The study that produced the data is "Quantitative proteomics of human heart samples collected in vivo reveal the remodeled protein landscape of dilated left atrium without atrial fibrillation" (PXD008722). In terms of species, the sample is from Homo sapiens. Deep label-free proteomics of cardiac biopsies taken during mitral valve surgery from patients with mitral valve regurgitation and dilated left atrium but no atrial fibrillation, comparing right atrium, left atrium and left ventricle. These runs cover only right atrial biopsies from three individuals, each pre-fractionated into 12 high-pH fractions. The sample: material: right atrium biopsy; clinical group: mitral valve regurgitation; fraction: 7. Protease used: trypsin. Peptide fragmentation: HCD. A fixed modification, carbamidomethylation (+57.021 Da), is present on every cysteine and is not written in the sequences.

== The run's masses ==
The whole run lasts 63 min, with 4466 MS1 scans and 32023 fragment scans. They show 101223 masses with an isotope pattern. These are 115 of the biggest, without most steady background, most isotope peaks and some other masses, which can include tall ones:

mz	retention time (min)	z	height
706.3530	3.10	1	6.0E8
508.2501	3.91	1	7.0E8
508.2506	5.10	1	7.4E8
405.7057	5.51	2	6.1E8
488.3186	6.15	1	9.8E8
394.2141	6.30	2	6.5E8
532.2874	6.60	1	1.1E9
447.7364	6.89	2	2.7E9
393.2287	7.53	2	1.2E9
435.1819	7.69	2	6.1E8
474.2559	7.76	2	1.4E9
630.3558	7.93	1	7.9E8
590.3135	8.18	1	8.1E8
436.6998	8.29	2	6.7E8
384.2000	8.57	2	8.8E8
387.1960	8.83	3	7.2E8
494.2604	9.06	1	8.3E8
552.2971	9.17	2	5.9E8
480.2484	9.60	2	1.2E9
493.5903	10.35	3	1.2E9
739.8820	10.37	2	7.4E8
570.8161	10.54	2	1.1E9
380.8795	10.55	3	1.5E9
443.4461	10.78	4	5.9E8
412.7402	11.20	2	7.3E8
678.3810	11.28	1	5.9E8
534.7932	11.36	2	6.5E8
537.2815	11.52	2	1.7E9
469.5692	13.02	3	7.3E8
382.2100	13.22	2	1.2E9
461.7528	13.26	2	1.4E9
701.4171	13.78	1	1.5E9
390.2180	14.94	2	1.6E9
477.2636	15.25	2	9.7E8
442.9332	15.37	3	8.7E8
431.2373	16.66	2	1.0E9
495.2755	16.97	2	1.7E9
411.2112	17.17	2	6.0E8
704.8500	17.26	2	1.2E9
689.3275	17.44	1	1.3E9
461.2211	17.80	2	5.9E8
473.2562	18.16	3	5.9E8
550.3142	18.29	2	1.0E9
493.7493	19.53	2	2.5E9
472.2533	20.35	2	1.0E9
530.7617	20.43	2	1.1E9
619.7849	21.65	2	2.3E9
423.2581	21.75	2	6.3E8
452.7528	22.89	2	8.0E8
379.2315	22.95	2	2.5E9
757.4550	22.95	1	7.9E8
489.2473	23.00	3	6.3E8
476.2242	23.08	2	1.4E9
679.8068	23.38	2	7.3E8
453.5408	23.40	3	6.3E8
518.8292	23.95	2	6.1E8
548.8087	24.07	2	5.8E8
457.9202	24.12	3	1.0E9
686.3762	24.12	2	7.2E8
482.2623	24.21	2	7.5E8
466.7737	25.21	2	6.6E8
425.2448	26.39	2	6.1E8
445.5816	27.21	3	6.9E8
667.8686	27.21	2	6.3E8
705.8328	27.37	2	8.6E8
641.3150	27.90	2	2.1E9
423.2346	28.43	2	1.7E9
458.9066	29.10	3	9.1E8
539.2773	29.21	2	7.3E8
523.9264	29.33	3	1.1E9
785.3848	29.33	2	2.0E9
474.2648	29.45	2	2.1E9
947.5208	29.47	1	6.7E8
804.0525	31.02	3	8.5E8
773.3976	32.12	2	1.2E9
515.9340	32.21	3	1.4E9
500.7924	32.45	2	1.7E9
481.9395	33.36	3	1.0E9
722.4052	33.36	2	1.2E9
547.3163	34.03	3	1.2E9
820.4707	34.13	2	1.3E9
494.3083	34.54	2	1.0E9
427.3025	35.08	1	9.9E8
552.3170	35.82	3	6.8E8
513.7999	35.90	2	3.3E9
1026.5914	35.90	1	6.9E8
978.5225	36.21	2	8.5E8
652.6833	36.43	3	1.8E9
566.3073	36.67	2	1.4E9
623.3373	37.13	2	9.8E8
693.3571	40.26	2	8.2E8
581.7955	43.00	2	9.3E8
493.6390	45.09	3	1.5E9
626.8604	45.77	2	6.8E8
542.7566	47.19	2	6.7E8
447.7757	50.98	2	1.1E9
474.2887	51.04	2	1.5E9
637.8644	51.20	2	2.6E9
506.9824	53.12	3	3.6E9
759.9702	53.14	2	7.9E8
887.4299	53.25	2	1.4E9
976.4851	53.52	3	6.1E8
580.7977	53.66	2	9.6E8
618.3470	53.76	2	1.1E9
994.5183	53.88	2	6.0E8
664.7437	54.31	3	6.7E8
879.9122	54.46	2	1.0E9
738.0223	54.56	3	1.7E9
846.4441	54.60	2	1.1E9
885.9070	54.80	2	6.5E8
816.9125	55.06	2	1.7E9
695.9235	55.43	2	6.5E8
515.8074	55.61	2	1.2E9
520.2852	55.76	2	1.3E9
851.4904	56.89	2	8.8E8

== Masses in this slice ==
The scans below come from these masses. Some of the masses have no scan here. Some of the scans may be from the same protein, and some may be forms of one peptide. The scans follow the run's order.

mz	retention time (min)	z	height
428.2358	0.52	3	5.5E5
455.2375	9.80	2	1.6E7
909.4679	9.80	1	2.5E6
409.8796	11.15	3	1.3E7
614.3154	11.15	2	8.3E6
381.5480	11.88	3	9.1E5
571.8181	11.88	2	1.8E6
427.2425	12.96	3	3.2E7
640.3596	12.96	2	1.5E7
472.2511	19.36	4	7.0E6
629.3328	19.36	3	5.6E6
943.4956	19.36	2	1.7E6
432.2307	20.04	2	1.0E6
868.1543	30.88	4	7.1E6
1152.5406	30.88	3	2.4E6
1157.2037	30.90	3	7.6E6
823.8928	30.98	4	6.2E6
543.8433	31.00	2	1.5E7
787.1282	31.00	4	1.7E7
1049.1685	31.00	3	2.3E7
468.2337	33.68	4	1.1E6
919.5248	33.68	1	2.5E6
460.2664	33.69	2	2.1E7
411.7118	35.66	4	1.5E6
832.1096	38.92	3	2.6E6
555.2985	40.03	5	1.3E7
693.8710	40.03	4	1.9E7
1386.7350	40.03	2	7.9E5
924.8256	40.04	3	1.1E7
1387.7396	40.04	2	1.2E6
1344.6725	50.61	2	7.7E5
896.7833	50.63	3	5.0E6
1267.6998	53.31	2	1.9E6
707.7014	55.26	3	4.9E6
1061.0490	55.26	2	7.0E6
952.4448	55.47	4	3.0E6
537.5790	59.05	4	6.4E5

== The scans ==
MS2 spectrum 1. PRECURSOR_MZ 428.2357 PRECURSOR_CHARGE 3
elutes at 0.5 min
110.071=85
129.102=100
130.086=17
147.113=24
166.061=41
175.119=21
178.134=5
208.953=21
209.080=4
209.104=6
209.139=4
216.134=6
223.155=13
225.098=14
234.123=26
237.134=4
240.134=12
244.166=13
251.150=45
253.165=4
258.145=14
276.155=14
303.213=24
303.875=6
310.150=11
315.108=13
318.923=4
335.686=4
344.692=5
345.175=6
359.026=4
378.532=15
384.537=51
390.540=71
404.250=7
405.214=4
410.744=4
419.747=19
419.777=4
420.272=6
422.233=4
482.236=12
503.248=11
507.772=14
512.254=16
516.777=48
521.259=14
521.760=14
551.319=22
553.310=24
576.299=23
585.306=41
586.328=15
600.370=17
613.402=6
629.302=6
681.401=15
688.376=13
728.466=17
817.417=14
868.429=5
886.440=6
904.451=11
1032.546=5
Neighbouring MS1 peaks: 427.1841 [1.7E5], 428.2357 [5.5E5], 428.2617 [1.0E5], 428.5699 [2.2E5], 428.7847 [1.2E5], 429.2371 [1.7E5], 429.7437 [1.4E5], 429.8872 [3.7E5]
Fragment ions:
147.11  y1 +K
276.16  y2 +E
404.25  y3 +K
551.32  y4 +F
688.38  y5 +H
344.69  y5^2+
817.42  y6 +E
1032.55  y8 +SK
516.78  y8^2+
585.31  y9^2+ +H
390.54  y9^3+
251.15  b2 +IH
129.10  y1-H2O
130.09  y1-NH3
258.15  y2-H2O
335.69  y5-H2O^2+
507.77  y8-H2O^2+
576.30  y9-H2O^2+
223.16  a2
422.23  precursor-H2O^3+
345.18  int SKE
405.21  int FKE
482.24  int HSKE
110.07  imm(H)
Candidate: IHSKEHFKEK
Reliability: 98%
Protein: Xaa-Pro dipeptidase (PEPD, P12955)

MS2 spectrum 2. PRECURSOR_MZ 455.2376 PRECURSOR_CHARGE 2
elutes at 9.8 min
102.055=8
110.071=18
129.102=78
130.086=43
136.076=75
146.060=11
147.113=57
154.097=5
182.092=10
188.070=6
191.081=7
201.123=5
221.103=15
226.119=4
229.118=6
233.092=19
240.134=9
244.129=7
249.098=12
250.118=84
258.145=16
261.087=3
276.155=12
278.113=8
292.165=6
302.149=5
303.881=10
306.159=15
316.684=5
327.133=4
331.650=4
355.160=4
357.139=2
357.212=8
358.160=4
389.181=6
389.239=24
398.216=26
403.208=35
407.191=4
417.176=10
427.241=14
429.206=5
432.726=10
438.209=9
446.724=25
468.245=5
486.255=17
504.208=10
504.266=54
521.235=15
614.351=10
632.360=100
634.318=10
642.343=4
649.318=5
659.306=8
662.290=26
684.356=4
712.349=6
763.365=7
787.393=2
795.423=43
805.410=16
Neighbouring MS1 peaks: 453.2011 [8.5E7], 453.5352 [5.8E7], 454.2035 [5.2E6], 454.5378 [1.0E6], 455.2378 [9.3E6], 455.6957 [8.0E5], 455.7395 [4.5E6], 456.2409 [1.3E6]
Fragment ions:
147.11  y1 +K
276.16  y2 +E
389.24  y3 +L
504.27  y4 +D
632.36  y5 +K
316.68  y5^2+
795.42  y6 +Y
398.22  y6^2+
278.11  b2 +NY
521.24  b4 +KD
634.32  b5 +L
763.37  b6 +E
129.10  y1-H2O
130.09  y1-NH3
258.15  y2-H2O
486.26  y4-H2O
614.35  y5-H2O
261.09  b2-NH3
389.18  b3-NH3
504.21  b4-NH3
250.12  a2
446.72  precursor-NH3^2+
201.12  int DL-CO
229.12  int DL
244.13  int KD
292.17  int YK
357.21  int KDL
358.16  int DLE
407.19  int YKD
102.06  imm(E)
136.08  imm(Y)
Candidate: NYKDLEK
Reliability: 99%
Protein: Mitochondrial transcription rescue factor 1 (MTRES1, Q9P0P8)

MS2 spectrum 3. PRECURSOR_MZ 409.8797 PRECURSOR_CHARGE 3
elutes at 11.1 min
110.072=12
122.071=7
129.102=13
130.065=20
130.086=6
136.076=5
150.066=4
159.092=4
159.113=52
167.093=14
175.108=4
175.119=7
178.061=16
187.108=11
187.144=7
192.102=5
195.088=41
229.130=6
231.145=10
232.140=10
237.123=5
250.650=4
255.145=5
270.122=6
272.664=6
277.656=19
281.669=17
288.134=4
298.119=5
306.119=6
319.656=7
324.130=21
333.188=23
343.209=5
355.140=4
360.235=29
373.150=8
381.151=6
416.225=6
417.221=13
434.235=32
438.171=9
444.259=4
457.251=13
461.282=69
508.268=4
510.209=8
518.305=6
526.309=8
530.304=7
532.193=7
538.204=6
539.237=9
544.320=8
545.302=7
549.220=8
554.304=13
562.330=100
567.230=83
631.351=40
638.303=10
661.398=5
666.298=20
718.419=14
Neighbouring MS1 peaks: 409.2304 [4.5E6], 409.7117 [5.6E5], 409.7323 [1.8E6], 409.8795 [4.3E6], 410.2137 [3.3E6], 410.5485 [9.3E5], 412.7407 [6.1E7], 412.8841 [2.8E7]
Fragment ions:
360.24  y3 +GRK
461.28  y4 +T
231.15  y4^2+
562.33  y5 +T
281.67  y5^2+
661.40  y6 +V
718.42  y7 +G
195.09  b2 +GH
324.13  b3 +E
510.21  b4 +W
567.23  b5 +G
666.30  b6 +V
129.10  y1-H2O
130.09  y1-NH3
343.21  y3-NH3
444.26  y4-NH3
544.32  y5-H2O
545.30  y5-NH3
272.66  y5-H2O^2+
508.27  y9-H2O^2+
306.12  b3-H2O
549.22  b5-H2O
167.09  a2
539.24  a5
638.30  a6
355.14  int EWG-H2O
373.15  int EWG
416.23  int TTGR
110.07  imm(H)
159.09  imm(W)
Candidate: GHEWGVTTGRK
Reliability: 99%
Protein: Adenylosuccinate synthetase isozyme 1 (ADSS1, Q8N142)

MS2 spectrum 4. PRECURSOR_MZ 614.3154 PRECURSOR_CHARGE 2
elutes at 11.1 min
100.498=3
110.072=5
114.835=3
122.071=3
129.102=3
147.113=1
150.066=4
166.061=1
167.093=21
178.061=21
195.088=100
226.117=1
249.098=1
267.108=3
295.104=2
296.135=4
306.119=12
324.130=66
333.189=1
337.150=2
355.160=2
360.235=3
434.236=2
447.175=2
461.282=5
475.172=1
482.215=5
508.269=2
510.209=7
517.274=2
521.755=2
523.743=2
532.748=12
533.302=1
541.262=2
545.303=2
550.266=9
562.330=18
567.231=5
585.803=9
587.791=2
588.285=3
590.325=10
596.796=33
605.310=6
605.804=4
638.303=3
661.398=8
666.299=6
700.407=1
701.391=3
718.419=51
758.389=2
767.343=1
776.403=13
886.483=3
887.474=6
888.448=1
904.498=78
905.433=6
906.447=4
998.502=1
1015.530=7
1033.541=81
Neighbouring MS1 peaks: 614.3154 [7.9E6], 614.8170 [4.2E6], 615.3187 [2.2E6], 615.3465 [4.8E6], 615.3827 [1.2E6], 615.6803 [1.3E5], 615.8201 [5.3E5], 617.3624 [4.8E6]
Same neutral mass as scan 3, at another charge and at about the same time. The peaks in common include that scan's b4, b5, b6, y3, y4, y5, y6 and y7.
Fragment ions:
147.11  y1 +K
360.24  y3 +GR
461.28  y4 +T
562.33  y5 +T
661.40  y6 +V
718.42  y7 +G
904.50  y8 +W
1033.54  y9 +E
517.27  y9^2+
585.80  y10^2+ +H
195.09  b2 +GH
324.13  b3 +E
510.21  b4 +W
567.23  b5 +G
666.30  b6 +V
767.34  b7 +T
541.26  b10^2+ +TGR
129.10  y1-H2O
545.30  y5-NH3
700.41  y7-H2O
701.39  y7-NH3
886.48  y8-H2O
887.47  y8-NH3
1015.53  y9-H2O
508.27  y9-H2O^2+
306.12  b3-H2O
532.75  b10-NH3^2+
167.09  a2
296.14  a3
482.22  a4
638.30  a6
605.31  precursor-H2O^2+
605.80  precursor-NH3^2+
249.10  int HE-H2O
267.11  int HE
110.07  imm(H)
Candidate: GHEWGVTTGRK
Reliability: 99%
Protein: Adenylosuccinate synthetase isozyme 1 (ADSS1, Q8N142)

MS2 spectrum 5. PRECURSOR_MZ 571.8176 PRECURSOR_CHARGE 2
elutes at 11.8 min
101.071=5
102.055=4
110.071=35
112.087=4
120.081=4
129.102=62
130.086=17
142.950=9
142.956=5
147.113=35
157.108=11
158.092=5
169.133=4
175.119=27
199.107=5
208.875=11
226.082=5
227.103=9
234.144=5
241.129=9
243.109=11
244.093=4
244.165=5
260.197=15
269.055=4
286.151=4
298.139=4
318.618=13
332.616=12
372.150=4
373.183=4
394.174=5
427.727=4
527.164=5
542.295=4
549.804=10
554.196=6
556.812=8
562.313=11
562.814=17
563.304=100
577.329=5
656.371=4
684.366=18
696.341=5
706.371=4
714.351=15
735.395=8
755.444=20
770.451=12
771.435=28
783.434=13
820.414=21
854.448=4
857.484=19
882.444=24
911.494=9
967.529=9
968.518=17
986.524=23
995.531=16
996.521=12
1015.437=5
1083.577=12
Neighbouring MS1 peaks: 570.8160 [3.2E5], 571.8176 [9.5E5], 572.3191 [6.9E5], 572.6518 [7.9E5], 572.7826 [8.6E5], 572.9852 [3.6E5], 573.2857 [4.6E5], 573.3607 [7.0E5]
Fragment ions:
175.12  y1 +R
770.45  y7
857.48  y8 +S
986.52  y9 +E
286.15  b2 +RE
373.18  b3 +S
684.37  b6 +PTI
783.43  b7 +V
911.49  b8 +Q
968.52  b9 +G
157.11  y1-H2O
158.09  y1-NH3
656.37  y6-NH3
755.44  a7
562.81  precursor-H2O^2+
563.30  precursor-NH3^2+
101.07  imm(Q)
102.06  imm(E)
112.09  imm(R-NH3)
Candidate: RESPTIVQGR
Reliability: 99%
Protein: Histidine--tRNA ligase, mitochondrial (HARS2, P49590)

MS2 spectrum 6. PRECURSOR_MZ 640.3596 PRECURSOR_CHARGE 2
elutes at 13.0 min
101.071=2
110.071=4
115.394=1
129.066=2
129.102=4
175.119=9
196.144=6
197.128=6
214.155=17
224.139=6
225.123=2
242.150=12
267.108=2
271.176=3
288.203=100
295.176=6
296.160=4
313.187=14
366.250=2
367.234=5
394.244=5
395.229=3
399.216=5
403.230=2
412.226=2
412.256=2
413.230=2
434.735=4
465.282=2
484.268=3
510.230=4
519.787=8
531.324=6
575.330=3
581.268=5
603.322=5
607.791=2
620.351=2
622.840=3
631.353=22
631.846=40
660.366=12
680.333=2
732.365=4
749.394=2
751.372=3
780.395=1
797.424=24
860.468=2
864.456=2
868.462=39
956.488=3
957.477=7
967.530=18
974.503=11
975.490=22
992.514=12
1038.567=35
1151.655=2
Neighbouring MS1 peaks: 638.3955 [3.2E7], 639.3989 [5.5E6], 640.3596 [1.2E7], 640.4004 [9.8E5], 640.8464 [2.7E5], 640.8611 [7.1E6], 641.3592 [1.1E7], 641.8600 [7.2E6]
Fragment ions:
175.12  y1 +R
288.20  y2 +I
403.23  y3 +D
531.32  y4 +K
660.37  y5 +E
797.42  y6 +H
399.22  y6^2+
868.46  y7 +A
434.74  y7^2+
967.53  y8 +V
484.27  y8^2+
1038.57  y9 +A
519.79  y9^2+
1151.66  y10 +L
242.15  b2 +QL
313.19  b3 +A
412.26  b4 +V
620.35  b6 +AH
749.39  b7 +E
992.51  b9 +KD
271.18  y2-NH3
780.40  y6-NH3
224.14  b2-H2O
225.12  b2-NH3
295.18  b3-H2O
296.16  b3-NH3
394.24  b4-H2O
395.23  b4-NH3
465.28  b5-H2O
603.32  b6-NH3
732.37  b7-NH3
860.47  b8-NH3
974.50  b9-H2O
975.49  b9-NH3
101.07  a1
214.16  a2
631.35  precursor-H2O^2+
631.85  precursor-NH3^2+
267.11  int HE
510.23  int HEKD
110.07  imm(H)
Candidate: QLAVAHEKDIR
Reliability: 99%
Protein: Electron transfer flavoprotein-ubiquinone oxidoreductase, mitochondrial (ETFDH, Q16134)

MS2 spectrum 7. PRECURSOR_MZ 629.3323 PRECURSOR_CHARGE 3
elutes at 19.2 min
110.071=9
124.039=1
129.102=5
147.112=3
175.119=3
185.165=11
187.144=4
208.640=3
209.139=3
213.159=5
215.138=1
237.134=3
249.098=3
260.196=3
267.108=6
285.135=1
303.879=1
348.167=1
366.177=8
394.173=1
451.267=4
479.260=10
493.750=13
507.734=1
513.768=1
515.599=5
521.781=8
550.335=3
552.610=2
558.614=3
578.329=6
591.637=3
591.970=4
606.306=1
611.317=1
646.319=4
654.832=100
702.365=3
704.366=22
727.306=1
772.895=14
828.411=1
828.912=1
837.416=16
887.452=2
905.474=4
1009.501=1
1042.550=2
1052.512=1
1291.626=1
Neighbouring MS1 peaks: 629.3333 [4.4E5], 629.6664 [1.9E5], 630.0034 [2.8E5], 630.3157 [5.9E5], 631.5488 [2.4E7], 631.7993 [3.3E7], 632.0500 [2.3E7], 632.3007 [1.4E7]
Fragment ions:
175.12  y1 +R
513.77  y8^2+
606.31  y10^2+ +GQ
654.83  y11^2+ +P
704.37  y12^2+ +V
772.90  y13^2+ +H
515.60  y13^3+
837.42  y14^2+ +E
558.61  y14^3+
591.64  y15^3+ +V
213.16  b2 +LV
479.26  b4 +EH
578.33  b5 +V
1009.50  y8-NH3
1291.63  y11-NH3
646.32  y11-NH3^2+
828.41  y14-H2O^2+
185.17  a2
451.27  a4
550.34  a5
209.14  int HV-CO
237.13  int HV
249.10  int EH-H2O
267.11  int EH
348.17  int VEH-H2O
366.18  int VEH
110.07  imm(H)
591.97  y15^3+ M+1
828.91  y14-H2O^2+ M+1
Candidate: LVEHVPGQPVRNPQCR
Reliability: 90%
Protein: Laminin subunit alpha-2 (LAMA2, P24043)

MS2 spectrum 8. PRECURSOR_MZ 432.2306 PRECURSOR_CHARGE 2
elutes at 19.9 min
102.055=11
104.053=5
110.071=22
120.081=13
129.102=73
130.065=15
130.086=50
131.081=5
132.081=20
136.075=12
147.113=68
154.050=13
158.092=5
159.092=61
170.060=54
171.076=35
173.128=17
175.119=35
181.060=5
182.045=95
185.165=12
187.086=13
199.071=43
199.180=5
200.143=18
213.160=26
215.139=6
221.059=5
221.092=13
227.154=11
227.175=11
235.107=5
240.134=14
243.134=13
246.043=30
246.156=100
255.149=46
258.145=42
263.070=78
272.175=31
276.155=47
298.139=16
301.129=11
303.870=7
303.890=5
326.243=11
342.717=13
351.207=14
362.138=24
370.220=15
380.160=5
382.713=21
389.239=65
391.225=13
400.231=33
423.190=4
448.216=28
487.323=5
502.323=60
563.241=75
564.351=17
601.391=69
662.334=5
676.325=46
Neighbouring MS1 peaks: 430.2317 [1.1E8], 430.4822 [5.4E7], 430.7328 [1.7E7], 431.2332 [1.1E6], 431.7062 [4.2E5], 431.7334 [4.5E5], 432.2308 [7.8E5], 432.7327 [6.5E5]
Fragment ions:
147.11  y1 +K
276.16  y2 +E
389.24  y3 +L
502.32  y4 +I
601.39  y5 +V
263.07  b2 +DM(+15.99)
362.14  b3 +V
129.10  y1-H2O
130.09  y1-NH3
258.15  y2-H2O
199.07  b2-CH4SO
298.14  b3-CH4SO
400.23  precursor-CH4SO^2+
326.24  int VIL
102.06  imm(E)
104.05  imm(M)
Candidate: DM(+15.99)VILEK
Reliability: 95%
Protein: Coiled-coil domain-containing protein 90B, mitochondrial (CCDC90B, Q9GZT6) (or a close relative)

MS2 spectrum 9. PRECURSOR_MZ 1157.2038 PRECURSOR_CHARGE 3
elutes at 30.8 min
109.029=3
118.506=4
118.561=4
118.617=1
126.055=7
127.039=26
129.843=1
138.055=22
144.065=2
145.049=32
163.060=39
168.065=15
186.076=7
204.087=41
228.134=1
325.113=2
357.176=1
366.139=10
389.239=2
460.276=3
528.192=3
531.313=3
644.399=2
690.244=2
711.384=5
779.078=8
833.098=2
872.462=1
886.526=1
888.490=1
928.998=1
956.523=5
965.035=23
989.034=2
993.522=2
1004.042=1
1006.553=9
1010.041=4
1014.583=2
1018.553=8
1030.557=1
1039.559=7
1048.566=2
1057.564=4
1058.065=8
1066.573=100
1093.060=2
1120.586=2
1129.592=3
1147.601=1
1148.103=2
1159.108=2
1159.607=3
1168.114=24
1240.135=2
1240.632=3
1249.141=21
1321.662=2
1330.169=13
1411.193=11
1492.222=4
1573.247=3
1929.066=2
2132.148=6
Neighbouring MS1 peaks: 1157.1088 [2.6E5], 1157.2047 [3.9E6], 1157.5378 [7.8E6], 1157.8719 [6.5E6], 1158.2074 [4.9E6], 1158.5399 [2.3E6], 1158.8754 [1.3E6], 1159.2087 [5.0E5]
Fragment ions:
389.24  y3 +LEK
460.28  y4 +A
531.31  y5 +A
644.40  y6 +L
886.53  y8 +EI
1014.58  y9 +Q
228.13  b2 +NL
357.18  b3 +E
138.06  ox HexNAc fragment
144.07  ox HexNAc fragment
168.07  ox HexNAc-2H2O
186.08  ox HexNAc-H2O
204.09  ox HexNAc
366.14  ox HexHexNAc
528.19  ox Hex2HexNAc
711.38  Y1^3+
779.08  Y2^3+
833.10  Y3^3+
965.04  Y0^2+
1066.57  Y1^2+
1168.11  Y2^2+
1249.14  Y3^2+
1330.17  Y4^2+
1411.19  Y5^2+
1929.07  Y0
2132.15  Y1
Candidate: NLEKN(+1540.53)STKQEILAALEK
Reliability: 90%
Protein: Prosaposin (PSAP, P07602)

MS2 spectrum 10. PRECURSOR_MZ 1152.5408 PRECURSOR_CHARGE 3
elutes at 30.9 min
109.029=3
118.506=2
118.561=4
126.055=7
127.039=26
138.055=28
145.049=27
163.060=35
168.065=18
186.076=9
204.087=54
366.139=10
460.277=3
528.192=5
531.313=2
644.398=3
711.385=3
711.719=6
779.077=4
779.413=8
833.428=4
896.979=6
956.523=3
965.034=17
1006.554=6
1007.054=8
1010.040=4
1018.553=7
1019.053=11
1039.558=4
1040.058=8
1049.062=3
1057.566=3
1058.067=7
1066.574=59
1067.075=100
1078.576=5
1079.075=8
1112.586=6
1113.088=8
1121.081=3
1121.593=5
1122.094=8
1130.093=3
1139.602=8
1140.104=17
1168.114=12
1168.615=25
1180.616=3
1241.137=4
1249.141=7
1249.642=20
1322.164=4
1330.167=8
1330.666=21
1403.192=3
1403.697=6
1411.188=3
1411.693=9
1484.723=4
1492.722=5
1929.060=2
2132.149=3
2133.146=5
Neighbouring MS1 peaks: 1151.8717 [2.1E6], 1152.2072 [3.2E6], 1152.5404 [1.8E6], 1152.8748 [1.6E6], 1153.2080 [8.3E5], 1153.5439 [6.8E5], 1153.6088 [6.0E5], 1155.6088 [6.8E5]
Fragment ions: no ion series assigned
Candidate: unidentified

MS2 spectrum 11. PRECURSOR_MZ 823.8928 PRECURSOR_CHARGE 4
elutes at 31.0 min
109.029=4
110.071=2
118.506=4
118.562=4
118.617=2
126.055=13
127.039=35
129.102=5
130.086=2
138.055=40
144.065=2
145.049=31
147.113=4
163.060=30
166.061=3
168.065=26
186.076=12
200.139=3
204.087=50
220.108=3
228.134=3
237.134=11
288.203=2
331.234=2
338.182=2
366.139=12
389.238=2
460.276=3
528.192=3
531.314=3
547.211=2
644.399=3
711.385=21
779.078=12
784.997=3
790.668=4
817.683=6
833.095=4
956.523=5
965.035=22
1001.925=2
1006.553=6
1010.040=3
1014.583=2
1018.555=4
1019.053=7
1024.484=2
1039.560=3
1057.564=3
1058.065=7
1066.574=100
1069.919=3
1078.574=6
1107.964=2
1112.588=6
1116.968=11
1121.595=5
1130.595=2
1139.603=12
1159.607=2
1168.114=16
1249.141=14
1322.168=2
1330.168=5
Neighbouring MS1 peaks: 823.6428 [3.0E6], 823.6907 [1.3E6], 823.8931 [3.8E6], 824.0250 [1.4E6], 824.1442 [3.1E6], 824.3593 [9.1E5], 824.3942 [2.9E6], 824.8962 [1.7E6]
Fragment ions:
147.11  y1 +K
389.24  y3 +LE
460.28  y4 +A
531.31  y5 +A
644.40  y6 +L
1014.58  y9 +QEI
228.13  b2 +NL
129.10  y1-H2O
130.09  y1-NH3
200.14  a2
138.06  ox HexNAc fragment
144.07  ox HexNAc fragment
168.07  ox HexNAc-2H2O
186.08  ox HexNAc-H2O
204.09  ox HexNAc
366.14  ox HexHexNAc
528.19  ox Hex2HexNAc
711.39  Y1^3+
779.08  Y2^3+
833.10  Y3^3+
965.04  Y0^2+
1066.57  Y1^2+
1139.60  Y1+Fuc^2+
1168.11  Y2^2+
1249.14  Y3^2+
1330.17  Y4^2+
Candidate: NLEKN(+1362.48)STKQEILAALEK picked at isotope +1
Reliability: 90%
Protein: Prosaposin (PSAP, P07602)

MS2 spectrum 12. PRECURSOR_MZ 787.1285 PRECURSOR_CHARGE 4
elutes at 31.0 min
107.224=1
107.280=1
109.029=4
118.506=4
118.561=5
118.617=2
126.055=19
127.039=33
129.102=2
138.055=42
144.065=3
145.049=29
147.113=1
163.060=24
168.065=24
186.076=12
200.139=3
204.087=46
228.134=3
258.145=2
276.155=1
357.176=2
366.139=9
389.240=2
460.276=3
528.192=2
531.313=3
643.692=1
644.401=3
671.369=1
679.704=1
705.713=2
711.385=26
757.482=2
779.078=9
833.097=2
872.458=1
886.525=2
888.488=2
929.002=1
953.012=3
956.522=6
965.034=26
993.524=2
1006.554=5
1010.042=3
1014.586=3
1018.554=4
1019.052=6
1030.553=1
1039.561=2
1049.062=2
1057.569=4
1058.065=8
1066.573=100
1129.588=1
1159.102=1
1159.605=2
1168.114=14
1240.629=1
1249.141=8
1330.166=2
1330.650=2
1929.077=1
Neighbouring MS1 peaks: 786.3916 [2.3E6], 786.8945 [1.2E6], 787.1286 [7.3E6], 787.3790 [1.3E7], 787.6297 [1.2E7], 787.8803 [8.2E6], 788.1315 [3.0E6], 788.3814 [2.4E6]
Fragment ions:
147.11  y1 +K
276.16  y2 +E
389.24  y3 +L
460.28  y4 +A
531.31  y5 +A
644.40  y6 +L
757.48  y7 +I
886.53  y8 +E
1014.59  y9 +Q
228.13  b2 +NL
357.18  b3 +E
129.10  y1-H2O
258.15  y2-H2O
200.14  a2
138.06  ox HexNAc fragment
144.07  ox HexNAc fragment
168.07  ox HexNAc-2H2O
186.08  ox HexNAc-H2O
204.09  ox HexNAc
366.14  ox HexHexNAc
528.19  ox Hex2HexNAc
643.69  Y0^3+
711.39  Y1^3+
779.08  Y2^3+
833.10  Y3^3+
965.03  Y0^2+
1066.57  Y1^2+
1168.11  Y2^2+
1249.14  Y3^2+
1330.17  Y4^2+
1929.08  Y0
Candidate: NLEKN(+1216.42)STKQEILAALEK
Reliability: 90%
Protein: Prosaposin (PSAP, P07602)

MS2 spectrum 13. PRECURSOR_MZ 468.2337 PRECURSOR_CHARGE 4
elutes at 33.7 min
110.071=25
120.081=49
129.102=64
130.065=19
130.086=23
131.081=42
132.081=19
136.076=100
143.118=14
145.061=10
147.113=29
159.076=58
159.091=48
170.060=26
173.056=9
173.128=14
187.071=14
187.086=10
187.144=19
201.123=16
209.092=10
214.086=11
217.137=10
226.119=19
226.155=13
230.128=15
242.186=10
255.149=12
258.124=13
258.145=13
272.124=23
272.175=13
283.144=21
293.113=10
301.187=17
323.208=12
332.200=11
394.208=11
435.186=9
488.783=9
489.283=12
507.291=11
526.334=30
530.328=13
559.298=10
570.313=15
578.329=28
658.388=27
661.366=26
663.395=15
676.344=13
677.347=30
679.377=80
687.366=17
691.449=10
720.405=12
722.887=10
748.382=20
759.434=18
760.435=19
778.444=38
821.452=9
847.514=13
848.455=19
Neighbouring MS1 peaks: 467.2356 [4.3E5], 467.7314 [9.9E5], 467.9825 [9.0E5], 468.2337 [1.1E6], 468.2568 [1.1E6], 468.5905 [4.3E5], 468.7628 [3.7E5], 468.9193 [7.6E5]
Fragment ions:
147.11  y1 +K
526.33  y5
663.40  y6 +H
332.20  y6^2+
847.51  y8 +AL
488.78  y9^2+ +E
570.31  y10^2+ +Y
173.06  b2 +DG
272.12  b3 +V
435.19  b4 +Y
129.10  y1-H2O
130.09  y1-NH3
145.06  a2
323.21  int PPK
110.07  imm(H)
120.08  imm(F)
136.08  imm(Y)
489.28  y9^2+ M+1
Candidate: DGVYFM(+15.99)YEALHGPPKK picked at isotope +2
Reliability: 99%
Protein: Adenylosuccinate synthetase isozyme 1 (ADSS1, Q8N142)

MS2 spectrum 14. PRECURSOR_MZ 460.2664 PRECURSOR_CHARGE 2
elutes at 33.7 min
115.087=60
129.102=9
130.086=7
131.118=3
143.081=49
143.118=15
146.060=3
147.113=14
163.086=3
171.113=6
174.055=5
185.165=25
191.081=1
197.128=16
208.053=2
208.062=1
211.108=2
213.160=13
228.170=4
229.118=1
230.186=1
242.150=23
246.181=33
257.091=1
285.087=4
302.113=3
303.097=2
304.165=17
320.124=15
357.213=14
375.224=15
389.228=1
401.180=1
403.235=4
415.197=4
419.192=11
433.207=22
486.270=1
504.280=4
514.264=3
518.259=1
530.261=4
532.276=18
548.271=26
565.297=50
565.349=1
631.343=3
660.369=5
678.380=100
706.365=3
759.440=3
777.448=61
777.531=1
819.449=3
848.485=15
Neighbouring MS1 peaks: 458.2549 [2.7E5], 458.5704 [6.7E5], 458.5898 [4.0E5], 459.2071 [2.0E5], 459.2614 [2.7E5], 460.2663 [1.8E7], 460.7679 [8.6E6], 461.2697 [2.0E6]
Fragment ions:
147.11  y1 +K
246.18  y2 +V
375.22  y3 +E
565.30  y4 +W(+3.99)
678.38  y5 +L
777.45  y6 +V
389.23  y6^2+
848.49  y7 +A
143.08  b2 +AA
242.15  b3 +V
129.10  y1-H2O
130.09  y1-NH3
228.17  y2-H2O
357.21  y3-H2O
548.27  y4-NH3
660.37  y5-H2O
759.44  y6-H2O
115.09  a2
143.12  int AV-CO
171.11  int AV
185.17  int VL-CO
211.11  int EV-H2O
213.16  int VL
229.12  int EV
302.11  int W(+3.99)E-H2O
304.17  int LW(+3.99)
320.12  int W(+3.99)E
401.18  int W(+3.99)EV-H2O
403.24  int VLW(+3.99)
415.20  int LW(+3.99)E-H2O
419.19  int W(+3.99)EV
433.21  int LW(+3.99)E
532.28  int VLW(+3.99)E
Candidate: AAVLW(+3.99)EVK
Reliability: 90%
Protein: All-trans-retinol dehydrogenase [NAD(+)] ADH1B (ADH1B, P00325)

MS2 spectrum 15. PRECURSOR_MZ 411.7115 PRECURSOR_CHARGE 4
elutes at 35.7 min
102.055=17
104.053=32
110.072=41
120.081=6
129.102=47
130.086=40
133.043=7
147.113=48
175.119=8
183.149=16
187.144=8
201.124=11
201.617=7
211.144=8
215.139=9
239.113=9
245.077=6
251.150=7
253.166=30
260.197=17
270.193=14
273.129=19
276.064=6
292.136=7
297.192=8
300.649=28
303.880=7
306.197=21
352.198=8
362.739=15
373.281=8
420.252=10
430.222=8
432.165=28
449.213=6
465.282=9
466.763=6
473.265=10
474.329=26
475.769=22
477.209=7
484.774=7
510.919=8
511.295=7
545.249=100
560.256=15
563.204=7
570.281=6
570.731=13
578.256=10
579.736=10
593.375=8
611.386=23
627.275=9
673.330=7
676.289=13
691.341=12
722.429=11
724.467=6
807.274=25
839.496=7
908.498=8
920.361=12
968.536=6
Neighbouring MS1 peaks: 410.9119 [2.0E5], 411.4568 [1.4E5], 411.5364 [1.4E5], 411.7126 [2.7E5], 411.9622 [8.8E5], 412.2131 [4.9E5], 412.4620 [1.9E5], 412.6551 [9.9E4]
Fragment ions:
147.11  y1 +K
260.20  y2 +L
373.28  y3 +L
187.14  y3^2+
474.33  y4 +T
611.39  y5 +H
306.20  y5^2+
724.47  y6 +I
362.74  y6^2+
839.50  y7 +D
420.25  y7^2+
968.54  y8 +E
484.77  y8^2+
510.92  y12^3+
270.19  b2 +IR
430.22  b3 +C
545.25  b4 +D
273.13  b4^2+
676.29  b5 +M
920.36  b7 +ED
129.10  y1-H2O
130.09  y1-NH3
593.38  y5-H2O
297.19  y5-H2O^2+
475.77  y8-H2O^2+
253.17  b2-NH3
627.28  b10-H2O^2+
215.14  int TL
239.11  int HT
245.08  int ED
251.15  int IH
276.06  int CD
352.20  int IHT
432.17  int RCD
465.28  int IHTL
563.20  int RCDM
102.06  imm(E)
104.05  imm(M)
110.07  imm(H)
133.04  imm(C(cam))
Candidate: IRCDMEDIHTLLK
Reliability: 99%
Protein: TBC1 domain family member 4 (TBC1D4, O60343)

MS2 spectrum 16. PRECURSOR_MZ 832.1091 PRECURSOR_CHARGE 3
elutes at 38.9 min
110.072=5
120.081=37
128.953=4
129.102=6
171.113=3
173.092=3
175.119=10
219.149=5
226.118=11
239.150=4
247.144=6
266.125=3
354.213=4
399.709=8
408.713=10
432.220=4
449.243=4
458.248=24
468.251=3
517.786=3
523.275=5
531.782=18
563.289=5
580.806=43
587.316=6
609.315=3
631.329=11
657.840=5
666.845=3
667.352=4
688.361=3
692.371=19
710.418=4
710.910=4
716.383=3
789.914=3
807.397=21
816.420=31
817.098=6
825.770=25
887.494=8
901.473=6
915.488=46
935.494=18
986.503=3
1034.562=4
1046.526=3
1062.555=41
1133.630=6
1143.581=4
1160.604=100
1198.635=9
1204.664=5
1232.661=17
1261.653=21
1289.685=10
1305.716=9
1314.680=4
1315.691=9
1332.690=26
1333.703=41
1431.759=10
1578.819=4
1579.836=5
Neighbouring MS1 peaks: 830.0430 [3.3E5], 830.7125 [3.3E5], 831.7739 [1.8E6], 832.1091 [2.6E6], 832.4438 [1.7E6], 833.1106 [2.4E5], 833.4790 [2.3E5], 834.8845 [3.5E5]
Fragment ions:
175.12  y1 +R
432.22  y3 +QE
692.37  y5 +FL
807.40  y6 +N(+0.98)
935.49  y7 +K
468.25  y7^2+
1160.60  y9 +PQ
580.81  y9^2+
1261.65  y10 +T
631.33  y10^2+
1332.69  y11 +A
666.85  y11^2+
1431.76  y12 +V
716.38  y12^2+
1578.82  y13 +F
789.91  y13^2+
587.32  b5
688.36  b6 +T
816.42  b7 +Q
408.71  b7^2+
915.49  b8 +V
458.25  b8^2+
1062.56  b9 +F
531.78  b9^2+
1232.66  b11 +VA
1333.70  b12 +T
667.35  b12^2+
901.47  b16^2+
1046.53  y8-NH3
1143.58  y9-NH3
1314.68  y11-H2O
657.84  y11-H2O^2+
239.15  b2-NH3
120.08  b2-NH3^2+
399.71  b7-H2O^2+
449.24  b8-H2O^2+
1315.69  b12-H2O
887.49  a8
1034.56  a9
1204.66  a11
1305.72  a12
825.77  precursor-H2O^3+
171.11  int VA
173.09  int AT
219.15  int VF-CO
226.12  int PQ
247.14  int VF
354.21  int PQK
1579.84  y13 M+1
Candidate: VRTTETQVFVATPQKN(+0.98)FLQER picked at isotope +1
Reliability: 90%
Protein: Histidine--tRNA ligase, mitochondrial (HARS2, P49590)

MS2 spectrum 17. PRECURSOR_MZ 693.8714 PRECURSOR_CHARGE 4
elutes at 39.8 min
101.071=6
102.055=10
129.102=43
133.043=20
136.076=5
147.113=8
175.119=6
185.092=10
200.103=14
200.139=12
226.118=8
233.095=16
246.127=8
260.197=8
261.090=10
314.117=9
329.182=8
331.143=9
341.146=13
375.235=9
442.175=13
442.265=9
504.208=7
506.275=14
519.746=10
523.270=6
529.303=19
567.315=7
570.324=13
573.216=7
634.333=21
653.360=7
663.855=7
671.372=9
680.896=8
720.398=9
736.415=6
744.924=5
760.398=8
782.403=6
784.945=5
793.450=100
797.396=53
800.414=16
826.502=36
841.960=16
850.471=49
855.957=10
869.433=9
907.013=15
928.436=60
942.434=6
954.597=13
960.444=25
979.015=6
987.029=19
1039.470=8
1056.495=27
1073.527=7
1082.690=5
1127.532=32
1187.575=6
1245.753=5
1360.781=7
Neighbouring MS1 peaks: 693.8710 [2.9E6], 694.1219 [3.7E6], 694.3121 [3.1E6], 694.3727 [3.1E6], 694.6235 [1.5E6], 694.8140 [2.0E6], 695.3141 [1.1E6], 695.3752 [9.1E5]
Fragment ions:
147.11  y1 +K
260.20  y2 +L
826.50  y7
954.60  y8 +K
1082.69  y9 +K
1245.75  y10 +Y
1360.78  y11 +D
680.90  y11^2+
744.92  y12^2+ +Q
793.45  y13^2+ +P
529.30  y13^3+
850.47  y14^2+ +N
567.32  y14^3+
907.01  y15^2+ +I
987.03  y16^2+ +C
200.14  b2 +AK
329.18  b3 +E
442.27  b4 +L
570.32  b6 +GA
671.37  b7 +T
800.41  b8 +E
960.44  b9 +C
1073.53  b10 +I
1187.58  b11 +N
129.10  y1-H2O
736.42  y12-NH3^2+
784.95  y13-NH3^2+
841.96  y14-NH3^2+
653.36  b7-H2O
782.40  b8-H2O
942.43  b9-H2O
1056.50  b10-NH3
226.12  int PQ
341.15  int PQD
504.21  int TECI
760.40  int PQDYKK
101.07  imm(Q)
102.06  imm(E)
133.04  imm(C(cam))
136.08  imm(Y)
Candidate: AKELGATECINPQDYKKPIQEVLK
Reliability: 99%
Protein: All-trans-retinol dehydrogenase [NAD(+)] ADH1B (ADH1B, P00325) (or a close relative)

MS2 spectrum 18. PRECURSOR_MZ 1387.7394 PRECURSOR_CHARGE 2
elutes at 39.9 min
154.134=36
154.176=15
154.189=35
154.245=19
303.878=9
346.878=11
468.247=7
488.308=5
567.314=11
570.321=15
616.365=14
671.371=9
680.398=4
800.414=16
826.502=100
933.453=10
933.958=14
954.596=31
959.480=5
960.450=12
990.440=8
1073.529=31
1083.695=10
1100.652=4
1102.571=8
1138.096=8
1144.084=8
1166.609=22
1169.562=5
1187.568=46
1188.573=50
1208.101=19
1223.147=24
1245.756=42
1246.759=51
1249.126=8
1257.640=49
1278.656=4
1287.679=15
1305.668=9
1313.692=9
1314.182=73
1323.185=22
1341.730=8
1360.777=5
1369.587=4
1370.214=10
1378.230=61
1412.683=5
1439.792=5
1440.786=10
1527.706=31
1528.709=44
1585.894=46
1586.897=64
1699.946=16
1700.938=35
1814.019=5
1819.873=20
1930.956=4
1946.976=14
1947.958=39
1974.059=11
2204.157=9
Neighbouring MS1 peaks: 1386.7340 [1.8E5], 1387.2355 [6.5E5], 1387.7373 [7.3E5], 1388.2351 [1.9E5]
Fragment ions:
488.31  y4
616.37  y5 +Q
826.50  y7 +PI
954.60  y8 +K
1245.76  y10 +YK
1360.78  y11 +D
1585.89  y13 +PQ
1700.94  y14 +N(+0.98)
1814.02  y15 +I
1974.06  y16 +C
2204.16  y18 +TE
1102.57  y18^2+
1138.10  y19^2+ +A
1166.61  y20^2+ +G
1223.15  y21^2+ +L
1287.68  y22^2+ +E
570.32  b6
671.37  b7 +T
800.41  b8 +E
960.45  b9 +C
1073.53  b10 +I
1188.57  b11 +N(+0.98)
1528.71  b14 +PQD
1819.87  b16 +YK
1947.96  b17 +K
1208.10  b21^2+
1257.64  b22^2+ +V
1314.18  b23^2+ +L
1278.66  y22-H2O^2+
1930.96  b17-NH3
1249.13  b22-NH3^2+
1305.67  b23-NH3^2+
1378.23  precursor-H2O^2+
468.25  int PIQE
567.31  int PIQEV
680.40  int PIQEVL
1246.76  y10 M+1
1586.90  y13 M+1
Candidate: AKELGATECIN(+0.98)PQDYKKPIQEVLK picked at isotope +1
Reliability: 35%
Alternative assignments: AKELGATECINPQDYKKPIQEVLK picked at isotope +2, probability 25%; AKELGATECINPQ(+0.98)DYKKPIQEVLK picked at isotope +1, probability 25%
Either deamidation, or the instrument picked a heavier isotope.
Protein: All-trans-retinol dehydrogenase [NAD(+)] ADH1B (ADH1B, P00325) (or a close relative)

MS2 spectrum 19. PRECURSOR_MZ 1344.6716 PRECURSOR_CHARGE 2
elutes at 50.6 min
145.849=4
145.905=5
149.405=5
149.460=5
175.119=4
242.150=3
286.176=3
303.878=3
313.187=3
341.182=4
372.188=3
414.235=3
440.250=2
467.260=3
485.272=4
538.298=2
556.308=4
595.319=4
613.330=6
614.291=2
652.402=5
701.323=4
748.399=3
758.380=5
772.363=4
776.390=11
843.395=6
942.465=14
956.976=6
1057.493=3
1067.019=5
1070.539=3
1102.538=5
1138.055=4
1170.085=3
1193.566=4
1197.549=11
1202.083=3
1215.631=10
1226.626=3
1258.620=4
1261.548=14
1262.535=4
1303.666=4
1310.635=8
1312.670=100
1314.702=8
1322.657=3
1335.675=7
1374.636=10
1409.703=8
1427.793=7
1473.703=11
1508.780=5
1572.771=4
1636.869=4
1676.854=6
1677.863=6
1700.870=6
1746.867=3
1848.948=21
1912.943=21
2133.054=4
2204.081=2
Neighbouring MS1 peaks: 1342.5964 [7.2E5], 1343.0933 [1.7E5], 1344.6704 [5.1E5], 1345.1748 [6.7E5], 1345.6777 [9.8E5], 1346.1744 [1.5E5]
Fragment ions:
175.12  y1 +R
614.29  y4 +EFY
701.32  y5 +S
772.36  y6 +A
843.40  y7 +A
942.47  y8 +V
1057.49  y9 +D
1261.55  y11 +GM(+15.99)
1374.64  y12 +I
1473.70  y13 +V
1572.77  y14 +V
1700.87  y15 +K
1912.94  y17 +PD
956.98  y17^2+
1067.02  y19^2+ +GY
1138.06  y21^2+ +AA
1202.08  y22^2+ +Q
1258.62  y23^2+ +I
286.18  b3 +TAI
414.24  b4 +Q
485.27  b5 +A
556.31  b6 +A
613.33  b7 +G
776.39  b8 +Y
1215.63  b12
1314.70  b13 +V
1427.79  b14 +I
1746.87  b17 +GM(+15.99)D
2204.08  b22
1102.54  b22^2+
1197.55  y11-CH4SO
1310.64  y12-CH4SO
1409.70  y13-CH4SO
1508.78  y14-CH4SO
1636.87  y15-CH4SO
1848.95  y17-CH4SO
1170.09  y22-CH4SO^2+
1193.57  y22-NH3^2+
1226.63  y23-CH4SO^2+
467.26  b5-H2O
538.30  b6-H2O
595.32  b7-H2O
758.38  b8-H2O
748.40  a8
1312.67  precursor-CH4SO^2+
1335.68  precursor-H2O^2+
242.15  int IQ
313.19  int AIQ
341.18  int PDK
440.25  int PDKV
652.40  int PDKVVI
Candidate: TAIQAAGYPDKVVIGM(+15.99)DVAASEFYR
Reliability: 99%
Protein: Beta-enolase (ENO3, P13929)

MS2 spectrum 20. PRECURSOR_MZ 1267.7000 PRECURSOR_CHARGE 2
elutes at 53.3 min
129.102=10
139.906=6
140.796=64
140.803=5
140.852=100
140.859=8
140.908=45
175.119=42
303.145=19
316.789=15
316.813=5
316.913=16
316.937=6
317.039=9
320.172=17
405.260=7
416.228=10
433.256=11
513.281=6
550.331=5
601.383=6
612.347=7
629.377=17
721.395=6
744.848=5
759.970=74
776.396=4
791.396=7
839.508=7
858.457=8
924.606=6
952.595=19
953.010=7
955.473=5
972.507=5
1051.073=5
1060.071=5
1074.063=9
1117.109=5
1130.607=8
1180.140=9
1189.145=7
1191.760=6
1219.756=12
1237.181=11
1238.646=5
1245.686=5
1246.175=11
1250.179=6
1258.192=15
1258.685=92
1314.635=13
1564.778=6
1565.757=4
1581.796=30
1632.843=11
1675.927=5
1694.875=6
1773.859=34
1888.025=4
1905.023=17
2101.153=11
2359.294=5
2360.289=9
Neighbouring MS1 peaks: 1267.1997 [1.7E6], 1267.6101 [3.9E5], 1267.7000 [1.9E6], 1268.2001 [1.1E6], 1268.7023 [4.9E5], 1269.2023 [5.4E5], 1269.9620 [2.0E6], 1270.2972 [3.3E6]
Fragment ions:
175.12  y1 +R
550.33  y4 +YIV
721.40  y6 +GN
858.46  y7 +H
972.51  y8 +N
1314.64  y11 +PMN
1581.80  y14 +PGL
791.40  y14^2+
1694.88  y15 +L
1905.02  y17 +PI
953.01  y17^2+
2101.15  y19 +PV
1051.07  y19^2+
320.17  b2 +YR
433.26  b3 +I
629.38  b5 +PV
839.51  b7 +PI
952.60  b8 +L
1219.76  b11 +PGL
1675.93  b15
1074.06  b19^2+
1130.61  b20^2+ +I
2359.29  b21 +V
1180.14  b21^2+
955.47  y8-NH3
1564.78  y14-NH3
303.15  b2-NH3
416.23  b3-NH3
513.28  b4-NH3
612.35  b5-NH3
601.38  b11-H2O^2+
405.26  a3
924.61  a8
1191.76  a11
1258.19  precursor-H2O^2+
1258.69  precursor-NH3^2+
2360.29  b21 M+1
Candidate: YRIPVPILPGLPMNNHGNYIVR picked at isotope +1
Reliability: 99%
Protein: Electron transfer flavoprotein-ubiquinone oxidoreductase, mitochondrial (ETFDH, Q16134)

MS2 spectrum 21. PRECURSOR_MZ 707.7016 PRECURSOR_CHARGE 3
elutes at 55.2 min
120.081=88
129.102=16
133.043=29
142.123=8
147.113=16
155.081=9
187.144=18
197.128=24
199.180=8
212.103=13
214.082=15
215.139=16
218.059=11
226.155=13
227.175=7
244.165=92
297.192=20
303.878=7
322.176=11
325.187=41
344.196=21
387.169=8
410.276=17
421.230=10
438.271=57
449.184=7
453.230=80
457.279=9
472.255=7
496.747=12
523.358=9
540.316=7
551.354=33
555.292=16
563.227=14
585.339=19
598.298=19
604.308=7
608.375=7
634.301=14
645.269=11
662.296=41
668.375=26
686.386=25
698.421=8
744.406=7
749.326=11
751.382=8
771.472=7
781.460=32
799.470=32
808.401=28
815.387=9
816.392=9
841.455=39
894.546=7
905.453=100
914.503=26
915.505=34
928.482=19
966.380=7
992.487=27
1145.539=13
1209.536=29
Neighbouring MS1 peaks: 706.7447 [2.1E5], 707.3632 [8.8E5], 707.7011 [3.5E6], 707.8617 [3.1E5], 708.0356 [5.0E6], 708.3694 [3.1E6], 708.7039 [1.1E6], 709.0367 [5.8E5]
Fragment ions:
147.11  y1 +K
244.17  y2 +P
457.28  y4 +NV
604.31  y5 +M(+15.99)
751.38  y6 +F
808.40  y7 +G
905.45  y8 +P
453.23  y8^2+
992.49  y9 +S
496.75  y9^2+
1209.54  y11 +GC
215.14  b2 +LT
686.39  b7
799.47  b8 +L
129.10  y1-H2O
226.16  y2-H2O
540.32  y5-CH4SO
744.41  y7-CH4SO
841.46  y8-CH4SO
421.23  y8-CH4SO^2+
928.48  y9-CH4SO
1145.54  y11-CH4SO
197.13  b2-H2O
344.20  b3-H2O
555.29  b6-H2O
668.38  b7-H2O
781.46  b8-H2O
894.55  b9-H2O
187.14  a2
771.47  a8
155.08  int PG
199.18  int LL-CO
212.10  int PGG
218.06  int GC
227.18  int LL
325.19  int PGGL
438.27  int PGGLL
449.18  int PGFM(+15.99)
551.35  int PGGLLI
563.23  int PGFM(+15.99)N
662.30  int PGFM(+15.99)NV
120.08  imm(F)
133.04  imm(C(cam))
Candidate: LTFPGGLLIGCSPGFM(+15.99)NVPK
Reliability: 99%
Protein: Electron transfer flavoprotein-ubiquinone oxidoreductase, mitochondrial (ETFDH, Q16134)

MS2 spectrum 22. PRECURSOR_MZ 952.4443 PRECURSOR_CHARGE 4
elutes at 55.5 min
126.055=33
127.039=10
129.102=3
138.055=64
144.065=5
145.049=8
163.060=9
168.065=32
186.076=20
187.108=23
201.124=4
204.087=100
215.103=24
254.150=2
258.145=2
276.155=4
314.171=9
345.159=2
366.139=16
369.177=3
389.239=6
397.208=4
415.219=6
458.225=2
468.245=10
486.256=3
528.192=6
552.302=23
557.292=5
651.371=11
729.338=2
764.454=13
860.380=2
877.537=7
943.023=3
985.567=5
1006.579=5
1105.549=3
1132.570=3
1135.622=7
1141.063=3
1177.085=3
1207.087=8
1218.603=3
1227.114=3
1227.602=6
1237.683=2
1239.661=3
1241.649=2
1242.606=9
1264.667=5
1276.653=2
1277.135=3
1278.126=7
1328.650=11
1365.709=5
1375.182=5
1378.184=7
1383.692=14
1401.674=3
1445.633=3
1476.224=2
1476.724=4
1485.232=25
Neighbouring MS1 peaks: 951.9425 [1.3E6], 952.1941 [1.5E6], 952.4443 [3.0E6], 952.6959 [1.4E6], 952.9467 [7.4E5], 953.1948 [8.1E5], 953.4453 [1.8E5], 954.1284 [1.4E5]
Fragment ions:
276.16  y2 +EK
389.24  y3 +L
552.30  y4 +Y
651.37  y5 +V
764.45  y6 +L
877.54  y7 +I
1006.58  y8 +E
1135.62  y9 +E
1264.67  y10 +E
1365.71  y11 +T
1105.55  y19^2+
1141.06  y20^2+ +A
1227.11  y22^2+ +TA
1276.65  y23^2+ +V
215.10  b2 +DV
314.17  b3 +V
415.22  b4 +T
486.26  b5 +A
557.29  b6 +A
729.34  b8 +GD
860.38  b9 +M
1401.67  b14
129.10  y1-H2O
258.15  y2-H2O
1218.60  y22-NH3^2+
397.21  b4-H2O
468.25  b5-H2O
187.11  a2
138.06  ox HexNAc fragment
144.07  ox HexNAc fragment
168.07  ox HexNAc-2H2O
186.08  ox HexNAc-H2O
204.09  ox HexNAc
366.14  ox HexHexNAc
528.19  ox Hex2HexNAc
1383.69  Y0^2+
1485.23  Y1^2+
201.12  int VT
Candidate: DVVTAAGDMLKDNATEEEILVYLEK carrying about 1038 Da of N-glycan of unsettled composition, taking the precursor as the M+2 isotope peak
Reliability: 90%
Protein: Prosaposin (PSAP, P07602)

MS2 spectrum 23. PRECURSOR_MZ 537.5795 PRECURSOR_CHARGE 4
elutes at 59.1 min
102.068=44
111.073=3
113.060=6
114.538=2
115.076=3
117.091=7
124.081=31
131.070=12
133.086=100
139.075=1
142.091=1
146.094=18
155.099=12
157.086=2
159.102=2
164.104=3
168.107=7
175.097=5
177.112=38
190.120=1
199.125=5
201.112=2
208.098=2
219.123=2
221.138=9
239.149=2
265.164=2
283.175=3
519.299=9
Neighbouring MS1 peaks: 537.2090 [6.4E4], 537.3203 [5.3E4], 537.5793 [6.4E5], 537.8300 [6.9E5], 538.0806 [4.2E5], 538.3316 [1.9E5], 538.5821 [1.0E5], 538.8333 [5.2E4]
Fragment ions: no ion series assigned
Candidate: unidentified

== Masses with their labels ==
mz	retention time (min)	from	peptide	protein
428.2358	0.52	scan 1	IHSKEHFKEK	PEPD
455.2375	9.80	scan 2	NYKDLEK	MTRES1
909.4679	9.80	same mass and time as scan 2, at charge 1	NYKDLEK	MTRES1
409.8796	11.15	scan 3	GHEWGVTTGRK	ADSS1
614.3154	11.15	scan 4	GHEWGVTTGRK	ADSS1
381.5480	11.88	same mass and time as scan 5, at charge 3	RESPTIVQGR	HARS2
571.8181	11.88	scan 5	RESPTIVQGR	HARS2
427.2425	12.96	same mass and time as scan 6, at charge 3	QLAVAHEKDIR	ETFDH
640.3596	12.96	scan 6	QLAVAHEKDIR	ETFDH
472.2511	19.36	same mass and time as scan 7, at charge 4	LVEHVPGQPVRNPQCR	LAMA2
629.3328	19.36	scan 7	LVEHVPGQPVRNPQCR	LAMA2
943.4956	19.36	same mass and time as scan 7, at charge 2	LVEHVPGQPVRNPQCR	LAMA2
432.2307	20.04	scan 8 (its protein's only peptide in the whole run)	DM(+15.99)VILEK	CCDC90B (or a close relative) (rests on one peptide)
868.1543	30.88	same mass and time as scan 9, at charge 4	NLEKN(+1540.53)STKQEILAALEK	PSAP
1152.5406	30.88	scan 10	unknown	-
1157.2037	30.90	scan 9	NLEKN(+1540.53)STKQEILAALEK	PSAP
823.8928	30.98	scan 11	NLEKN(+1362.48)STKQEILAALEK picked at isotope +1	PSAP
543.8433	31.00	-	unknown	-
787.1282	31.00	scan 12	NLEKN(+1216.42)STKQEILAALEK	PSAP
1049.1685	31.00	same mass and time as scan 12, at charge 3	NLEKN(+1216.42)STKQEILAALEK	PSAP
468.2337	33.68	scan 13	DGVYFM(+15.99)YEALHGPPKK picked at isotope +2	ADSS1
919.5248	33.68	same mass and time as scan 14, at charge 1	AAVLW(+3.99)EVK	ADH1B
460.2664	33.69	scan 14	AAVLW(+3.99)EVK	ADH1B
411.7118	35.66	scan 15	IRCDMEDIHTLLK	TBC1D4
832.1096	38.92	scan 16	VRTTETQVFVATPQKN(+0.98)FLQER picked at isotope +1	HARS2
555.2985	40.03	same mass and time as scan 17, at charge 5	AKELGATECINPQDYKKPIQEVLK	ADH1B (or a close relative)
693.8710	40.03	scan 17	AKELGATECINPQDYKKPIQEVLK	ADH1B (or a close relative)
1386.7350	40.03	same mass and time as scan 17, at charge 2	AKELGATECINPQDYKKPIQEVLK	ADH1B (or a close relative)
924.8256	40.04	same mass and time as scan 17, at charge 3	AKELGATECINPQDYKKPIQEVLK	ADH1B (or a close relative)
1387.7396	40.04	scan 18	AKELGATECIN(+0.98)PQDYKKPIQEVLK picked at isotope +1 (uncertain)	ADH1B (or a close relative)
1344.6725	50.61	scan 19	TAIQAAGYPDKVVIGM(+15.99)DVAASEFYR	ENO3
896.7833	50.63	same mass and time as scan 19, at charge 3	TAIQAAGYPDKVVIGM(+15.99)DVAASEFYR	ENO3
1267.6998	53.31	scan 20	YRIPVPILPGLPMNNHGNYIVR picked at isotope +1	ETFDH
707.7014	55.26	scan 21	LTFPGGLLIGCSPGFM(+15.99)NVPK	ETFDH
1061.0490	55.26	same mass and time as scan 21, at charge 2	LTFPGGLLIGCSPGFM(+15.99)NVPK	ETFDH
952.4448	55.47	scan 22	DVVTAAGDMLKDNATEEEILVYLEK carrying about 1038 Da of N-glycan of unsettled composition, taking the precursor as the M+2 isotope peak	PSAP
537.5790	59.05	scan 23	unknown	-

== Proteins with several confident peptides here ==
- Scans 3, 4 and 13: 2 peptides of Adenylosuccinate synthetase isozyme 1 (ADSS1, Q8N142). These scans cover residues 234-249 and 326-336 of its 457 residues.
- Scans 5 and 16: 2 peptides of Histidine--tRNA ligase, mitochondrial (HARS2, P49590). These scans cover residues 159-168 and 405-425 of its 506 residues.
- Scans 6, 20 and 21: 3 peptides of Electron transfer flavoprotein-ubiquinone oxidoreductase, mitochondrial (ETFDH, Q16134). These scans cover residues 89-99, 154-175 and 377-396 of its 617 residues.
- Scans 9, 11, 12 and 22: 2 peptides of Prosaposin (PSAP, P07602). These scans cover residues 68-92 and 422-438 of its 524 residues.
- Scans 14, 17 and 18: 2 peptides of All-trans-retinol dehydrogenase [NAD(+)] ADH1B (ADH1B, P00325). These scans cover residues 12-19 and 233-256 of its 375 residues. 1 of the peptides could also come from a close relative.